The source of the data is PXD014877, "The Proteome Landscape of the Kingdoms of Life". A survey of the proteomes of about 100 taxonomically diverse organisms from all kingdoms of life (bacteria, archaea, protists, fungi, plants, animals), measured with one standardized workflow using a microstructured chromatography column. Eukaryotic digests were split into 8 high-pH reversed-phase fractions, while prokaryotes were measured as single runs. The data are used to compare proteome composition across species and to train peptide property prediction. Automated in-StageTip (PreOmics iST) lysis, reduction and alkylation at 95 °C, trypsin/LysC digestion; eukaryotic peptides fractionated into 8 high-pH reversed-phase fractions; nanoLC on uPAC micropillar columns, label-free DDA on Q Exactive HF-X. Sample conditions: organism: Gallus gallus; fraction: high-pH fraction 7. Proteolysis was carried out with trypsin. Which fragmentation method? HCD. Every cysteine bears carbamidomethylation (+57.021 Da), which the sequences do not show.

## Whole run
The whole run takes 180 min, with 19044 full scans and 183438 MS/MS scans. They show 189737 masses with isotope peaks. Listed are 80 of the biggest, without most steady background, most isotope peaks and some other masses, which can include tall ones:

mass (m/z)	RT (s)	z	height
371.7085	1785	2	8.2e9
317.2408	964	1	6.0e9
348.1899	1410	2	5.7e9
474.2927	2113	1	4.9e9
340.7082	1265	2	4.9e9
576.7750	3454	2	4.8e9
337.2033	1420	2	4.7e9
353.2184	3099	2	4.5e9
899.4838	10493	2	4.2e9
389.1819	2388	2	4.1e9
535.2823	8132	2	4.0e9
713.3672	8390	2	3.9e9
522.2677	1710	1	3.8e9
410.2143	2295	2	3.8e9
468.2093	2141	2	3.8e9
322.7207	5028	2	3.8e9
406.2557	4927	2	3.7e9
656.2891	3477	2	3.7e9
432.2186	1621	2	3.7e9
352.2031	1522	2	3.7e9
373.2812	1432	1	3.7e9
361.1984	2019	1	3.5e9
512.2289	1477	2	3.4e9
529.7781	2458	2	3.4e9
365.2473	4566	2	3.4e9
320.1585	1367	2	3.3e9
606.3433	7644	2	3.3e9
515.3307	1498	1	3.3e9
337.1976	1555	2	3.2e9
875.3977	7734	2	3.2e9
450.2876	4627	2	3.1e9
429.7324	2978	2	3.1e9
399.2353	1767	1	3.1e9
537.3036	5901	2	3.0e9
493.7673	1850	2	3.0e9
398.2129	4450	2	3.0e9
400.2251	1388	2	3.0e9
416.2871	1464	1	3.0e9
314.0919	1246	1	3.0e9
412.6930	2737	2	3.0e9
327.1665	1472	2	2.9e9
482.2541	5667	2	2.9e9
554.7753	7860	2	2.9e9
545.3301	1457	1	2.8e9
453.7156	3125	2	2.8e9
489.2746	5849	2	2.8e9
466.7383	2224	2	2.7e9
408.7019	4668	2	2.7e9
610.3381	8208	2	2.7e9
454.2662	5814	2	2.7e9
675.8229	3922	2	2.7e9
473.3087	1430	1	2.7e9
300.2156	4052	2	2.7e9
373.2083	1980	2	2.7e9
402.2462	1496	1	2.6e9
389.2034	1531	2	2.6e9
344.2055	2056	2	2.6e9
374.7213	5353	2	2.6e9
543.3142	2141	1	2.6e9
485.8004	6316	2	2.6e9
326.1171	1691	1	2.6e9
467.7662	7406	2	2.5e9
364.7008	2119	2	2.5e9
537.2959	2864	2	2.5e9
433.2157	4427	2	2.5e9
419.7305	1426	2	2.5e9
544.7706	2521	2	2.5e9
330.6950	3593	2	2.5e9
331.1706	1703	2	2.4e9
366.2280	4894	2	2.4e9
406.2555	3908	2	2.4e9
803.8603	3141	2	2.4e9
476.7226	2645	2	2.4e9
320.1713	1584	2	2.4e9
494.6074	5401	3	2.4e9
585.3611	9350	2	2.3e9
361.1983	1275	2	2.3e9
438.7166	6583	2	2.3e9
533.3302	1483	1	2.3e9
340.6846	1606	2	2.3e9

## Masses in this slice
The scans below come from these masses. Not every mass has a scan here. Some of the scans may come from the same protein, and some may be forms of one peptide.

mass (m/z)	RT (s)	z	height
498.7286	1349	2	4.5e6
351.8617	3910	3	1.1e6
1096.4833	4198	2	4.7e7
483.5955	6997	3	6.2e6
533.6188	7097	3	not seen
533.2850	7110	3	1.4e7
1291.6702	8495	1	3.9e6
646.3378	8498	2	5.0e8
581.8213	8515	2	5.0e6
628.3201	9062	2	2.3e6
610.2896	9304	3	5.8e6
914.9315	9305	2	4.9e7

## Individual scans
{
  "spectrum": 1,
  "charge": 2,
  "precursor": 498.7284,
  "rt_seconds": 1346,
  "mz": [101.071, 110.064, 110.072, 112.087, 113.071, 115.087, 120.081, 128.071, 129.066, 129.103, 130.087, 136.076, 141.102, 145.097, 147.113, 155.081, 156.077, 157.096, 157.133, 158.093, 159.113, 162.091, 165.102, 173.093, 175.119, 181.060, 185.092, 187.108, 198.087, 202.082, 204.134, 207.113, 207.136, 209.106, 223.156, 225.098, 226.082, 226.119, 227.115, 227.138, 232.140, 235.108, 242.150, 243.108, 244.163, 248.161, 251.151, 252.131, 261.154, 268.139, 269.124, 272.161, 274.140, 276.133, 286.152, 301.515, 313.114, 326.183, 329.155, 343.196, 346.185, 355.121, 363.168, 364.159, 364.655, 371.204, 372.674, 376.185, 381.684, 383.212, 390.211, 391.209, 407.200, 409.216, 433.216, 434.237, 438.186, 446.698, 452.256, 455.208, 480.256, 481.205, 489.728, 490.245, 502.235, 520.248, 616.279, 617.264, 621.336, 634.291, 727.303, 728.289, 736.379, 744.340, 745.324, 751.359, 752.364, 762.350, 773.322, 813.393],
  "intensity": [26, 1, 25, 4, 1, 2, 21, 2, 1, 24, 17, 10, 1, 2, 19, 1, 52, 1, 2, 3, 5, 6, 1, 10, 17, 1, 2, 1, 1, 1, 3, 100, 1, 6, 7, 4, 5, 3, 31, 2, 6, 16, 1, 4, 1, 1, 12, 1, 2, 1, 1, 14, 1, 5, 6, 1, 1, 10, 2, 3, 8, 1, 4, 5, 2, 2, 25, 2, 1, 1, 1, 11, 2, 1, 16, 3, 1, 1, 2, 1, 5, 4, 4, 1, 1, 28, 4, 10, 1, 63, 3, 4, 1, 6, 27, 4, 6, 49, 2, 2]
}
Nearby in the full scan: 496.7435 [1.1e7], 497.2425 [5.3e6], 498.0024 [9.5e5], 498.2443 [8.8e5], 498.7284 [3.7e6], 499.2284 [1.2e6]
Matches: {"SFQNSSNGR": "almost certain, 99%"}
From: Sterol O-acyltransferase 1 (SOAT1, A0A8V0Y987)
Annotated peaks: 175.119: y1+, 232.140: y2+, 346.185: y3+, 433.216: y4+, 520.248: y5+, 634.291: y6+, 762.350: y7+, 455.208: y8++, 235.108: b2+, 363.168: b3+, 158.093: y1-NH3+, 329.155: y3-NH3+, 502.235: y5-H2O+, 616.279: y6-H2O+, 617.264: y6-NH3+, 744.340: y7-H2O+, 745.324: y7-NH3+, 372.674: y7-H2O++, 446.698: y8-NH3++, 207.113: a2+, 489.728: precursor-H2O++, 202.082: int NS, 243.108: int QN, 276.133: int FQ, 101.071: immonium Q, 112.087: immonium R-NH3, 120.081: immonium F

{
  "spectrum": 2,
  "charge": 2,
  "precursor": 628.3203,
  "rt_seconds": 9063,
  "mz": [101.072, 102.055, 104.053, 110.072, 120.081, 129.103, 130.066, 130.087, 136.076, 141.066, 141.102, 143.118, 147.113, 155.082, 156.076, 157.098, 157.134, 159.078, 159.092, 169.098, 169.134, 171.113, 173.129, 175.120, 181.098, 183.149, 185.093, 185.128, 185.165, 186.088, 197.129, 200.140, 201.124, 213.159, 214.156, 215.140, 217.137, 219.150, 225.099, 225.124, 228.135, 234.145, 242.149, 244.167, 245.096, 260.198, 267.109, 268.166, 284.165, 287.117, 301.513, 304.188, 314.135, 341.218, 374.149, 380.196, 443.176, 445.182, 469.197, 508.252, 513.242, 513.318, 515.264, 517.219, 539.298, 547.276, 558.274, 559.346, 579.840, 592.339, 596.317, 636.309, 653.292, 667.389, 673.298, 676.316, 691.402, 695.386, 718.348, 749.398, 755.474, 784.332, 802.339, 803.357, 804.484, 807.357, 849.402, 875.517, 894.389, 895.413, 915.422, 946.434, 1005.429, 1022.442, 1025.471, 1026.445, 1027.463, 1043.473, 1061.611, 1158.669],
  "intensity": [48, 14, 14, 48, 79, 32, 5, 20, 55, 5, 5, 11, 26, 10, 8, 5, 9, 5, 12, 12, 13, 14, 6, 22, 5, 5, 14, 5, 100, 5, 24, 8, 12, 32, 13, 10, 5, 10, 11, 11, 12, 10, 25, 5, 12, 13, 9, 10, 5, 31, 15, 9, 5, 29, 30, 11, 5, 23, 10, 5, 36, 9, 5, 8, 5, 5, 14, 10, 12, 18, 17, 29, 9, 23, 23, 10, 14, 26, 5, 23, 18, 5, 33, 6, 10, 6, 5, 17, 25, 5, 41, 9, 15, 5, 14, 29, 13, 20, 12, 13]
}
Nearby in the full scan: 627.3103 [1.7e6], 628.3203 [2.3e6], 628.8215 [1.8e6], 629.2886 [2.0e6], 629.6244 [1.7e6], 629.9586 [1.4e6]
Matches: {"VIQLEDLASHM": "almost certain, 99%"}
From: DDRGK domain-containing protein 1 (DDRGK1, A0A8V0Z3L3)
Annotated peaks: 287.117: y2+, 374.149: y3+, 445.182: y4+, 558.274: y5+, 673.298: y6+, 802.339: y7+, 915.422: y8+, 1043.473: y9+, 213.159: b2+, 341.218: b3+, 784.332: y7-H2O+, 1025.471: y9-H2O+, 513.242: y9-H2O++, 185.165: a2+, 101.072: immonium Q, 102.055: immonium E, 104.053: immonium M, 110.072: immonium H

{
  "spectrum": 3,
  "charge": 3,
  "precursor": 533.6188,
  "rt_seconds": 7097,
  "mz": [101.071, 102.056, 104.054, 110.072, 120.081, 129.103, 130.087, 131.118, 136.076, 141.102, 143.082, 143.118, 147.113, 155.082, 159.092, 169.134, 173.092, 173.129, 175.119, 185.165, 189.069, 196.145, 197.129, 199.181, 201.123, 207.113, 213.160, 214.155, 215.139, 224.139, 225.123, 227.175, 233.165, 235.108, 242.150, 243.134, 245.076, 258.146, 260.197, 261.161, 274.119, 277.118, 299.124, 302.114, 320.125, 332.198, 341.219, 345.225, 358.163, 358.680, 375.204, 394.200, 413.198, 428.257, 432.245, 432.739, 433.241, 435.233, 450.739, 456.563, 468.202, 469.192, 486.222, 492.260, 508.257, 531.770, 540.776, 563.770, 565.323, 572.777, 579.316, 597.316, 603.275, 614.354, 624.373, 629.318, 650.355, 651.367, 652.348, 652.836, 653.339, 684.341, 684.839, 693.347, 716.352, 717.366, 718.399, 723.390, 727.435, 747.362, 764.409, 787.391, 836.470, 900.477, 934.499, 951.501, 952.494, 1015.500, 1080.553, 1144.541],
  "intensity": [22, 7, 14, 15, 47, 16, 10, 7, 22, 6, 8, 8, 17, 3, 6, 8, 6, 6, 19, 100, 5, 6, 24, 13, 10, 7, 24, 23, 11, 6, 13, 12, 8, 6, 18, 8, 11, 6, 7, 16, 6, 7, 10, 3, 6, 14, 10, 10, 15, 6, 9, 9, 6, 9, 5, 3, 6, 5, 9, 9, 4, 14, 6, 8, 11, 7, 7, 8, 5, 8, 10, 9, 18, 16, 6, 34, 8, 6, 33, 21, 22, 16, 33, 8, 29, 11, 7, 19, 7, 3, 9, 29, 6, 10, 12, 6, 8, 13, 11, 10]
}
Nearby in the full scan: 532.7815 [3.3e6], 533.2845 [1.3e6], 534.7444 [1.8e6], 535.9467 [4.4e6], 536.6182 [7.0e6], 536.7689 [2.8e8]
Matches: {"VIQLEDLASHM[+15.9949]GLR as its M+1 isotope": "almost certain, 99%"}
From: DDRGK domain-containing protein 1 (DDRGK1, A0A8V0Z3L3)
Annotated peaks: 175.119: y1+, 345.225: y3+, 492.260: y4+, 629.318: y5+, 716.352: y6+, 358.680: y6++, 787.391: y7+, 394.200: y7++, 900.477: y8+, 450.739: y8++, 1015.500: y9+, 508.257: y9++, 1144.541: y10+, 572.777: y10++, 693.347: y12++, 213.160: b2+, 341.219: b3+, 565.323: y5-CH4SO+, 723.390: y7-CH4SO+, 836.470: y8-CH4SO+, 951.501: y9-CH4SO+, 1080.553: y10-CH4SO+, 540.776: y10-CH4SO++, 563.770: y10-H2O++, 684.341: y12-H2O++, 684.839: y12-NH3++, 952.494: b9-NH3+, 185.165: a2+, 358.163: int LED, 486.222: int QLED, 101.071: immonium Q, 102.056: immonium E, 104.054: immonium M, 110.072: immonium H

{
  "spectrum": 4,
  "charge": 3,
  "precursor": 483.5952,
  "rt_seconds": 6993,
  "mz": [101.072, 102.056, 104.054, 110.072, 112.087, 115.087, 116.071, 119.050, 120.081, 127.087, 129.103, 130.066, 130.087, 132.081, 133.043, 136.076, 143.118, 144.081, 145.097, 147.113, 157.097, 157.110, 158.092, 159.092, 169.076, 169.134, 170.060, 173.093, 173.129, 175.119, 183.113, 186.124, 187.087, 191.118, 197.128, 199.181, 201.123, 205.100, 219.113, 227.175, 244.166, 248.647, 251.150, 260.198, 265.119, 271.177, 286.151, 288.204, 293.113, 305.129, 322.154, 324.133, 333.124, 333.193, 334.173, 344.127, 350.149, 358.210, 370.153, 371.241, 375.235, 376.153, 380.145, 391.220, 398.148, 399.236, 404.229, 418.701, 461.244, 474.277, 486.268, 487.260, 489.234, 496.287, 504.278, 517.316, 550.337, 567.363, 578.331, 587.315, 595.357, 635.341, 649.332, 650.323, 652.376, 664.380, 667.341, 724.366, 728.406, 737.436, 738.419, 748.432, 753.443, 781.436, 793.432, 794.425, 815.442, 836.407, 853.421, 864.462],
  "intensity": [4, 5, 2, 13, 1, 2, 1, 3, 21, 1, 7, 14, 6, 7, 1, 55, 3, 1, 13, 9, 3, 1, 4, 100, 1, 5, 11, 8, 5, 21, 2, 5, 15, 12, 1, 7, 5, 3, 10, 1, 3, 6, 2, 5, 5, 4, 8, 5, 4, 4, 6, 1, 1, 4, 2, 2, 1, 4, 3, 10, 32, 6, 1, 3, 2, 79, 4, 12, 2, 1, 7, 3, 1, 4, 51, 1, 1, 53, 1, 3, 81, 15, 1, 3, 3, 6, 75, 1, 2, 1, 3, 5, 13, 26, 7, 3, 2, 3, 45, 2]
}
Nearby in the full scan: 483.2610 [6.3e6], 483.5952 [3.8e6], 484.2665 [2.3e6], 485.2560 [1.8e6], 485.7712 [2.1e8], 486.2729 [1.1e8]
Matches: {"REIPVWYESLR as its M+1 isotope": "almost certain, 99%"}
From: Translocator protein (TSPO, A0A8V0YBR3)
Annotated peaks: 175.119: y1+, 288.204: y2+, 375.235: y3+, 504.278: y4+, 667.341: y5+, 334.173: y5++, 853.421: y6+, 286.151: b2+, 399.236: b3+, 496.287: b4+, 248.647: b4++, 595.357: b5+, 781.436: b6+, 391.220: b6++, 157.110: y1-H2O+, 158.092: y1-NH3+, 271.177: y2-NH3+, 358.210: y3-NH3+, 486.268: y4-H2O+, 649.332: y5-H2O+, 418.701: y6-NH3++, 191.118: b3-H2O++, 578.331: b5-NH3+, 371.241: a3+, 567.363: a5+, 753.443: a6+, 169.134: int PV-CO, 173.129: int SL-CO, 183.113: int SL-H2O, 197.128: int PV, 201.123: int SL, 265.119: int YE-CO, 293.113: int YE, 322.154: int WY-CO, 350.149: int WY, 380.145: int YES, 102.056: immonium E, 112.087: immonium R-NH3, 136.076: immonium Y, 159.092: immonium W

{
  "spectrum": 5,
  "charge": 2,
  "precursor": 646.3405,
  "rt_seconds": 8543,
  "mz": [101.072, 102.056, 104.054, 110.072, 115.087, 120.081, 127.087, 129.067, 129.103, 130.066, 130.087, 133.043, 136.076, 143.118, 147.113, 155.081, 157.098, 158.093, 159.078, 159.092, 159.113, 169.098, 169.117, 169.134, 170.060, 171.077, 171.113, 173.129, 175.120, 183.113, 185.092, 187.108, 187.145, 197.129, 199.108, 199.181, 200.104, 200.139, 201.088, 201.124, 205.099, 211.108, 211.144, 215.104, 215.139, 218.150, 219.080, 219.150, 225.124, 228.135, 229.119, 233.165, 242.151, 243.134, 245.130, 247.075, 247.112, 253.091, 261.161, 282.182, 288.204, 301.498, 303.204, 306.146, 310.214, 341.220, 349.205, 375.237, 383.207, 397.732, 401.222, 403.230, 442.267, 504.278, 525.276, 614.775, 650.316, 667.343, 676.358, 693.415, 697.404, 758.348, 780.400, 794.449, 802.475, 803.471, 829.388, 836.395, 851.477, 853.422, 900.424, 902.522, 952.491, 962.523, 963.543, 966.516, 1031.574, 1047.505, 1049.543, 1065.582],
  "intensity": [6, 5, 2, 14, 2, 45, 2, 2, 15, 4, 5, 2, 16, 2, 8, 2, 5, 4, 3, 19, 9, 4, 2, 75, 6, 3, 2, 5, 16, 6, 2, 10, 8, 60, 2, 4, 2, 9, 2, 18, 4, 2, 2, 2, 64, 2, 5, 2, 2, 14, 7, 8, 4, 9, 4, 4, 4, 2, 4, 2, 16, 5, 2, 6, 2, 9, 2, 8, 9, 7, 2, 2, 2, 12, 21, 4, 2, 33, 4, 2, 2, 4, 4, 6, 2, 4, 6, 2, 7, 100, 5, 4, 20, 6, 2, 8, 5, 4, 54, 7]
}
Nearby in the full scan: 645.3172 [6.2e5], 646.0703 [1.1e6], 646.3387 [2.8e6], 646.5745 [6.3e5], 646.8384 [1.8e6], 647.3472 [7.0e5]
Matches: {"EIPVWYESLR": "almost certain, 99%"}
From: Translocator protein (TSPO, A0A8V0YBR3)
Annotated peaks: 175.120: y1+, 288.204: y2+, 375.237: y3+, 504.278: y4+, 667.343: y5+, 853.422: y6+, 952.491: y7+, 1049.543: y8+, 525.276: y8++, 243.134: b2+, 158.093: y1-NH3+, 650.316: y5-NH3+, 836.395: y6-NH3+, 225.124: b2-H2O+, 102.056: a1+, 215.139: a2+, 169.134: int PV-CO, 173.129: int SL-CO, 183.113: int SL-H2O, 197.129: int PV, 201.124: int SL, 211.144: int IP, 310.214: int IPV, 383.207: int PVW, 136.076: immonium Y, 159.092: immonium W

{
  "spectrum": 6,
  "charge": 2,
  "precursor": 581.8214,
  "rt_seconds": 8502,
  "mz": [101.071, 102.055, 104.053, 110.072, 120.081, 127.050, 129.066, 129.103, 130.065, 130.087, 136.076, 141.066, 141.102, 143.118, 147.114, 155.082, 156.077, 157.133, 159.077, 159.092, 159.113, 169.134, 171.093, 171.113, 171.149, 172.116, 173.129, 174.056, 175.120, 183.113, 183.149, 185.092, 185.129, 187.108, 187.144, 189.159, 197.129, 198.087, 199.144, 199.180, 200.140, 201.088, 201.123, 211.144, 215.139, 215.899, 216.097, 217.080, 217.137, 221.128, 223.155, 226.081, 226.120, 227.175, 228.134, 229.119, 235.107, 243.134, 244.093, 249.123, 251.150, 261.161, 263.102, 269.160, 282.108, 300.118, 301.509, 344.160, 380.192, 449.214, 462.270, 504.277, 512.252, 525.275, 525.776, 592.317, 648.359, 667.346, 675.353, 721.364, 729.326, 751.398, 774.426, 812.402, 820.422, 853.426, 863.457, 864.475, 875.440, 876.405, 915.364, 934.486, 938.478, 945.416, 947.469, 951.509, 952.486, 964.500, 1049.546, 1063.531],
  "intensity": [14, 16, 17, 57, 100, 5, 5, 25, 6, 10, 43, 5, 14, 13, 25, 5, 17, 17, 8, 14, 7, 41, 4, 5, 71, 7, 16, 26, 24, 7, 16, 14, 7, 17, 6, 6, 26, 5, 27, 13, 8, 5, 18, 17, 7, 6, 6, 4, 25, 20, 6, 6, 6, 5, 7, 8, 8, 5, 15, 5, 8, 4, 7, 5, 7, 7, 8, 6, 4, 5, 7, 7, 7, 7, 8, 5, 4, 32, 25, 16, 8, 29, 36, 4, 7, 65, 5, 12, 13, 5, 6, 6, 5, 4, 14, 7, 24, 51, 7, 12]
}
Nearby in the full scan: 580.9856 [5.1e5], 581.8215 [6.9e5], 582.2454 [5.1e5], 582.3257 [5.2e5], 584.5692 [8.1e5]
Compared with scan 5, this peptide measures about 129.04 Da lighter. Shared peaks include that scan's y1+, y4+, y5+, y6+, y7+, y8+ and y8++.
Matches: {"IPVWYESLR": "highly likely, 90%"}
From: Translocator protein (TSPO, A0A8V0YBR3)
Annotated peaks: 175.120: y1+, 504.277: y4+, 667.346: y5+, 853.426: y6+, 952.486: y7+, 1049.546: y8+, 525.275: y8++, 211.144: b2+, 875.440: b7+, 934.486: y7-H2O+, 183.149: a2+, 102.055: immonium E, 136.076: immonium Y, 159.092: immonium W, 525.776: y8++ iso1

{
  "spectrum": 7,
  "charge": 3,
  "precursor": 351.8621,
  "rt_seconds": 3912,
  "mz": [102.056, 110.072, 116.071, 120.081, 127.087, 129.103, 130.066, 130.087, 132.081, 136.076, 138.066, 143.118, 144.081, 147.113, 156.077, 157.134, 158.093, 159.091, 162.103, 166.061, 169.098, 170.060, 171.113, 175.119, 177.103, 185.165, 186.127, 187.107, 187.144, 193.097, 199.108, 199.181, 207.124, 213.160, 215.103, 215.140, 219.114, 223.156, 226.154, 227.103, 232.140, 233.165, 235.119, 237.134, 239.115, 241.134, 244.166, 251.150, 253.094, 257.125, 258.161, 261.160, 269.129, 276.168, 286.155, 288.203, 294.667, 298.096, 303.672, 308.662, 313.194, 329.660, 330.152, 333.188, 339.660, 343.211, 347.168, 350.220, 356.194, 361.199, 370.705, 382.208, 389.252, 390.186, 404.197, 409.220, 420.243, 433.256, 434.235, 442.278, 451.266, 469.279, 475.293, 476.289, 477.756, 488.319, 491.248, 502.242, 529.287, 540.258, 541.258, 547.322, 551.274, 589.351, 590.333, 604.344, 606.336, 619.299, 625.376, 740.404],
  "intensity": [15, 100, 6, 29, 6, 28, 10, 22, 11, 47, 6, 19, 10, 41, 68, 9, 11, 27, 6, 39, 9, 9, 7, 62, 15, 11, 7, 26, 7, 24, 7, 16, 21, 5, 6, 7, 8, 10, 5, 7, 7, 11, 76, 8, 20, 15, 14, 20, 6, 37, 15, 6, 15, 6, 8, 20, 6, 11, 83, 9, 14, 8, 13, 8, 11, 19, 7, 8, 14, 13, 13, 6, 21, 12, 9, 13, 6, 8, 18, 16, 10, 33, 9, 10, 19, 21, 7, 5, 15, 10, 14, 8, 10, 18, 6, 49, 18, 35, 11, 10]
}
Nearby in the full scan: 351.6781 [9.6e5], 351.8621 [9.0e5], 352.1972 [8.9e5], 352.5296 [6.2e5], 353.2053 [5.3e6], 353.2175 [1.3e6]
Matches: {"VDVDHVITR": "almost certain, 99%"}
From: Sterol O-acyltransferase 1 (SOAT1, A0A8V0Y987)
Annotated peaks: 175.119: y1+, 276.168: y2+, 389.252: y3+, 488.319: y4+, 625.376: y5+, 313.194: y5++, 740.404: y6+, 370.705: y6++, 420.243: y7++, 477.756: y8++, 215.103: b2+, 158.093: y1-NH3+, 258.161: y2-H2O+, 186.127: y3-H2O++, 187.107: a2+, 350.220: int HVI, 451.266: int HVIT, 110.072: immonium H

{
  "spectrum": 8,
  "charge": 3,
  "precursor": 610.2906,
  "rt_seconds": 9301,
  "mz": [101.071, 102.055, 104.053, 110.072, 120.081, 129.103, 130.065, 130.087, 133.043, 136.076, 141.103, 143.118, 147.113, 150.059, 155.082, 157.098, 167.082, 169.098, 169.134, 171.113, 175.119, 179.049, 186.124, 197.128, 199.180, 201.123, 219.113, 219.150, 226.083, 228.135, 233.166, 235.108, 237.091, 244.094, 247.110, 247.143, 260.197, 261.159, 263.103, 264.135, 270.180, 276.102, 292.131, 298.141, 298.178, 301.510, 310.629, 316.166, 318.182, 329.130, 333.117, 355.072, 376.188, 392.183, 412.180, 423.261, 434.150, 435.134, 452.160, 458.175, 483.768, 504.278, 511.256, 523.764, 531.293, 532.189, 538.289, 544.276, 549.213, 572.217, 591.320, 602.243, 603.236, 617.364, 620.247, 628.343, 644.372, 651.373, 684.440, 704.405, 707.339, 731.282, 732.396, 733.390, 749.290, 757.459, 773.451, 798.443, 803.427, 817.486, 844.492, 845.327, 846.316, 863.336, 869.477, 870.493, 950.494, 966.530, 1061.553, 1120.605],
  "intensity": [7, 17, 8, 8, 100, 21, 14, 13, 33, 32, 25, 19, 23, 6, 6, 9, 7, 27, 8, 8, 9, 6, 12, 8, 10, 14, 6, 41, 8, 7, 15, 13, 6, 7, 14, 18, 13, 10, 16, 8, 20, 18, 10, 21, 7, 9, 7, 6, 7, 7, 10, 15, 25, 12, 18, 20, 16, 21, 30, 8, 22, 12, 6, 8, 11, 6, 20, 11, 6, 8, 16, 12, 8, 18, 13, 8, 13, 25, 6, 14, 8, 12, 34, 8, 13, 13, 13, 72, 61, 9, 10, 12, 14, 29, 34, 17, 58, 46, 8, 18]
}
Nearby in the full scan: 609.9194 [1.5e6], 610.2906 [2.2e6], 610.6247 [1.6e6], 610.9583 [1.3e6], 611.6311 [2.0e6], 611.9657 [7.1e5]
Matches: {"QYCPAENPAFLDYLK": "almost certain, 99%"}
From: Sterol O-acyltransferase 1 (SOAT1, A0A8V0Y987)
Annotated peaks: 147.113: y1+, 260.197: y2+, 423.261: y3+, 538.289: y4+, 651.373: y5+, 798.443: y6+, 869.477: y7+, 966.530: y8+, 483.768: y8++, 292.131: b2+, 452.160: b3+, 549.213: b4+, 620.247: b5+, 749.290: b6+, 863.336: b7+, 129.103: y1-H2O+, 130.087: y1-NH3+, 434.150: b3-H2O+, 435.134: b3-NH3+, 532.189: b4-NH3+, 602.243: b5-H2O+, 731.282: b6-H2O+, 845.327: b7-H2O+, 846.316: b7-NH3+, 101.071: a1+, 264.135: a2+, 298.141: int PAE, 316.166: int PAF, 329.130: int CPA, 376.188: int FLD, 392.183: int LDY, 412.180: int PAEN, 458.175: int CPAE, 544.276: int PAFLD, 707.339: int PAFLDY, 102.055: immonium E, 120.081: immonium F, 133.043: immonium C(cam), 136.076: immonium Y

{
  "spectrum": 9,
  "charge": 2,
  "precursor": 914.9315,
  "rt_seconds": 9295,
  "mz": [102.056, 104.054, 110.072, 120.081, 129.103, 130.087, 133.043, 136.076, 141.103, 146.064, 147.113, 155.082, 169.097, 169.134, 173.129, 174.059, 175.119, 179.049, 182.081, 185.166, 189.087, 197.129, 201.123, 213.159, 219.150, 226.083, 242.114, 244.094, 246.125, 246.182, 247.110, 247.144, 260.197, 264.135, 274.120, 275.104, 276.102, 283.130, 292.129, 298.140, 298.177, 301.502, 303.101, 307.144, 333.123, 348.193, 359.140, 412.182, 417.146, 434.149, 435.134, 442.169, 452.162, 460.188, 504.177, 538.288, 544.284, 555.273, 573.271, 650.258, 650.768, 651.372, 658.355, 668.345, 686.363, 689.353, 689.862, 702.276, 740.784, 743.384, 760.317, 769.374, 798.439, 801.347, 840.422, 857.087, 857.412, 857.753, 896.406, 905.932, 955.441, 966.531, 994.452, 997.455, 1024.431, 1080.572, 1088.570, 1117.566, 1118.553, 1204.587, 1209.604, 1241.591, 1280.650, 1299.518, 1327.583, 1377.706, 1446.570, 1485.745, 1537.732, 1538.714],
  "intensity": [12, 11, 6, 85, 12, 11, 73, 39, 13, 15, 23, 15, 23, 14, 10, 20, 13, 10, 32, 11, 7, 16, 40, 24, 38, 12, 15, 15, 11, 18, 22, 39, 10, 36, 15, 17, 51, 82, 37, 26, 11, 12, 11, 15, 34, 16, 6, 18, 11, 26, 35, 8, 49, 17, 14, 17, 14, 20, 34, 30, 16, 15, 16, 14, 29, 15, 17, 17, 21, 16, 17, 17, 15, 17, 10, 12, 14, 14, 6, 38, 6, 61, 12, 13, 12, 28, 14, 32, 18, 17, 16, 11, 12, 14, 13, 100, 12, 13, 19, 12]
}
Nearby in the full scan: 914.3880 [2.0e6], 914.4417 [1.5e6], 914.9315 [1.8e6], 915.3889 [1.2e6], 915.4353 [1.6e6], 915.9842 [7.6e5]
Same neutral mass as scan 8, at another charge and at about the same time. The peaks in common include that scan's b2+, b3+, y1+, y2+, y4+, y5+, y6+ and y8+.
Matches: {"QYCPAENPAFLDYLK": "almost certain, 99%"}
From: Sterol O-acyltransferase 1 (SOAT1, A0A8V0Y987)
Annotated peaks: 147.113: y1+, 260.197: y2+, 538.288: y4+, 651.372: y5+, 798.439: y6+, 966.531: y8+, 1080.572: y9+, 1209.604: y10+, 1280.650: y11+, 1377.706: y12+, 689.353: y12++, 1537.732: y13+, 769.374: y13++, 292.129: b2+, 452.162: b3+, 129.103: y1-H2O+, 130.087: y1-NH3+, 274.120: b2-H2O+, 275.104: b2-NH3+, 434.149: b3-H2O+, 435.134: b3-NH3+, 264.135: a2+, 905.932: precursor-H2O++, 298.140: int PAE, 412.182: int PAEN, 102.056: immonium E, 120.081: immonium F, 133.043: immonium C(cam), 136.076: immonium Y

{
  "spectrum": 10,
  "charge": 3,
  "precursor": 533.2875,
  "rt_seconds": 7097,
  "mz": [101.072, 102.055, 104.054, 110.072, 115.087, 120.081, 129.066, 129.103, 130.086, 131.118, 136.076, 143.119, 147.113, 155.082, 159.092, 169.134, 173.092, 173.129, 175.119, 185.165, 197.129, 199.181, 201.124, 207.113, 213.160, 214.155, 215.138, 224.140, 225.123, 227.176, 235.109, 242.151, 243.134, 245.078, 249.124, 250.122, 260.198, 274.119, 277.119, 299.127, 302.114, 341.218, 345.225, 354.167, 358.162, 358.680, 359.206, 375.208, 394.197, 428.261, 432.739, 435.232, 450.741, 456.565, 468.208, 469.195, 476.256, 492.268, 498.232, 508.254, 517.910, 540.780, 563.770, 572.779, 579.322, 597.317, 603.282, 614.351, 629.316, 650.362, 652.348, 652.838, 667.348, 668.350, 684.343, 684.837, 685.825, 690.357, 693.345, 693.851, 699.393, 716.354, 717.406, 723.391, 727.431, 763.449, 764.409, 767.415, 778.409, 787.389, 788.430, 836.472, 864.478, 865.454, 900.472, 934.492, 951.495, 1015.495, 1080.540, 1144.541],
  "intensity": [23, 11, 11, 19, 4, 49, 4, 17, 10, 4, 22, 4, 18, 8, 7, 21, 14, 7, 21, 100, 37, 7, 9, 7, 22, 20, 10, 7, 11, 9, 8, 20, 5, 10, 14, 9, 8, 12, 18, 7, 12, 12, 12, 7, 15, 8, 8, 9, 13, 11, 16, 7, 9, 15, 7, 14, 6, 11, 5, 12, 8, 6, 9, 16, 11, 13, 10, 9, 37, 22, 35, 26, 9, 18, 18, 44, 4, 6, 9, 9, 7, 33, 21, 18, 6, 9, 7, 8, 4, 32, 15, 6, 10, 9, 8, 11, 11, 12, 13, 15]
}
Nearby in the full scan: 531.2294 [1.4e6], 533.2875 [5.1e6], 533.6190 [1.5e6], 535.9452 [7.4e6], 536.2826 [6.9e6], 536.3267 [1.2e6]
Against scan 2, the neutral mass is about 342.21 Da heavier. Shared peaks include scan 2's b2+ and b3+. Shifted by that mass: scan 2's y3+ to 716.354 (y6+ here), y4+ to 787.389 (y7+ here), y5+ to 900.472 (y8+ here), y6+ to 1015.495 (y9+ here), y7+ to 1144.541 (y10+ here).
Matches: {"VIQLEDLASHM[+15.9949]GLR": "highly likely, 90%"}
From: DDRGK domain-containing protein 1 (DDRGK1, A0A8V0Z3L3)
Annotated peaks: 175.119: y1+, 345.225: y3+, 492.268: y4+, 629.316: y5+, 716.354: y6+, 358.680: y6++, 787.389: y7+, 394.197: y7++, 900.472: y8+, 450.741: y8++, 1015.495: y9+, 508.254: y9++, 1144.541: y10+, 572.779: y10++, 693.345: y12++, 213.160: b2+, 341.218: b3+, 428.261: y4-CH4SO+, 723.391: y7-CH4SO+, 836.472: y8-CH4SO+, 951.495: y9-CH4SO+, 476.256: y9-CH4SO++, 1080.540: y10-CH4SO+, 540.780: y10-CH4SO++, 563.770: y10-H2O++, 684.343: y12-H2O++, 684.837: y12-NH3++, 864.478: b8-H2O+, 185.165: a2+, 358.162: int LED, 101.072: immonium Q, 102.055: immonium E, 104.054: immonium M, 110.072: immonium H, 693.851: y12++ iso1

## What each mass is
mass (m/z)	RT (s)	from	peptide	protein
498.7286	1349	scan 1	SFQNSSNGR	SOAT1
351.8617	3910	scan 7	VDVDHVITR	SOAT1
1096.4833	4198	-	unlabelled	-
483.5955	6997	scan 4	REIPVWYESLR as its M+1 isotope	TSPO
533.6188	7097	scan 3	VIQLEDLASHM[+15.9949]GLR as its M+1 isotope	DDRGK1
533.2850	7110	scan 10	VIQLEDLASHM[+15.9949]GLR	DDRGK1
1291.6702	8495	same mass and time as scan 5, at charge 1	EIPVWYESLR	TSPO
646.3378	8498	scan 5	EIPVWYESLR	TSPO
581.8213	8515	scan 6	IPVWYESLR	TSPO
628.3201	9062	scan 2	VIQLEDLASHM	DDRGK1
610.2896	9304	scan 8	QYCPAENPAFLDYLK	SOAT1
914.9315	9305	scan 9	QYCPAENPAFLDYLK	SOAT1

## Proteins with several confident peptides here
- Scans 1, 7, 8 and 9: 3 peptides of Sterol O-acyltransferase 1 (SOAT1, A0A8V0Y987). These scans cover residues 148-165 and 640-654 of its 664 residues.
- Scans 2, 3 and 10: 2 peptides of DDRGK domain-containing protein 1 (DDRGK1, A0A8V0Z3L3). These scans cover residues 208-221 of its 296 residues.
- Scans 4, 5 and 6: 3 peptides of Translocator protein (TSPO, A0A8V0YBR3). These scans cover residues 270-280 of its 406 residues.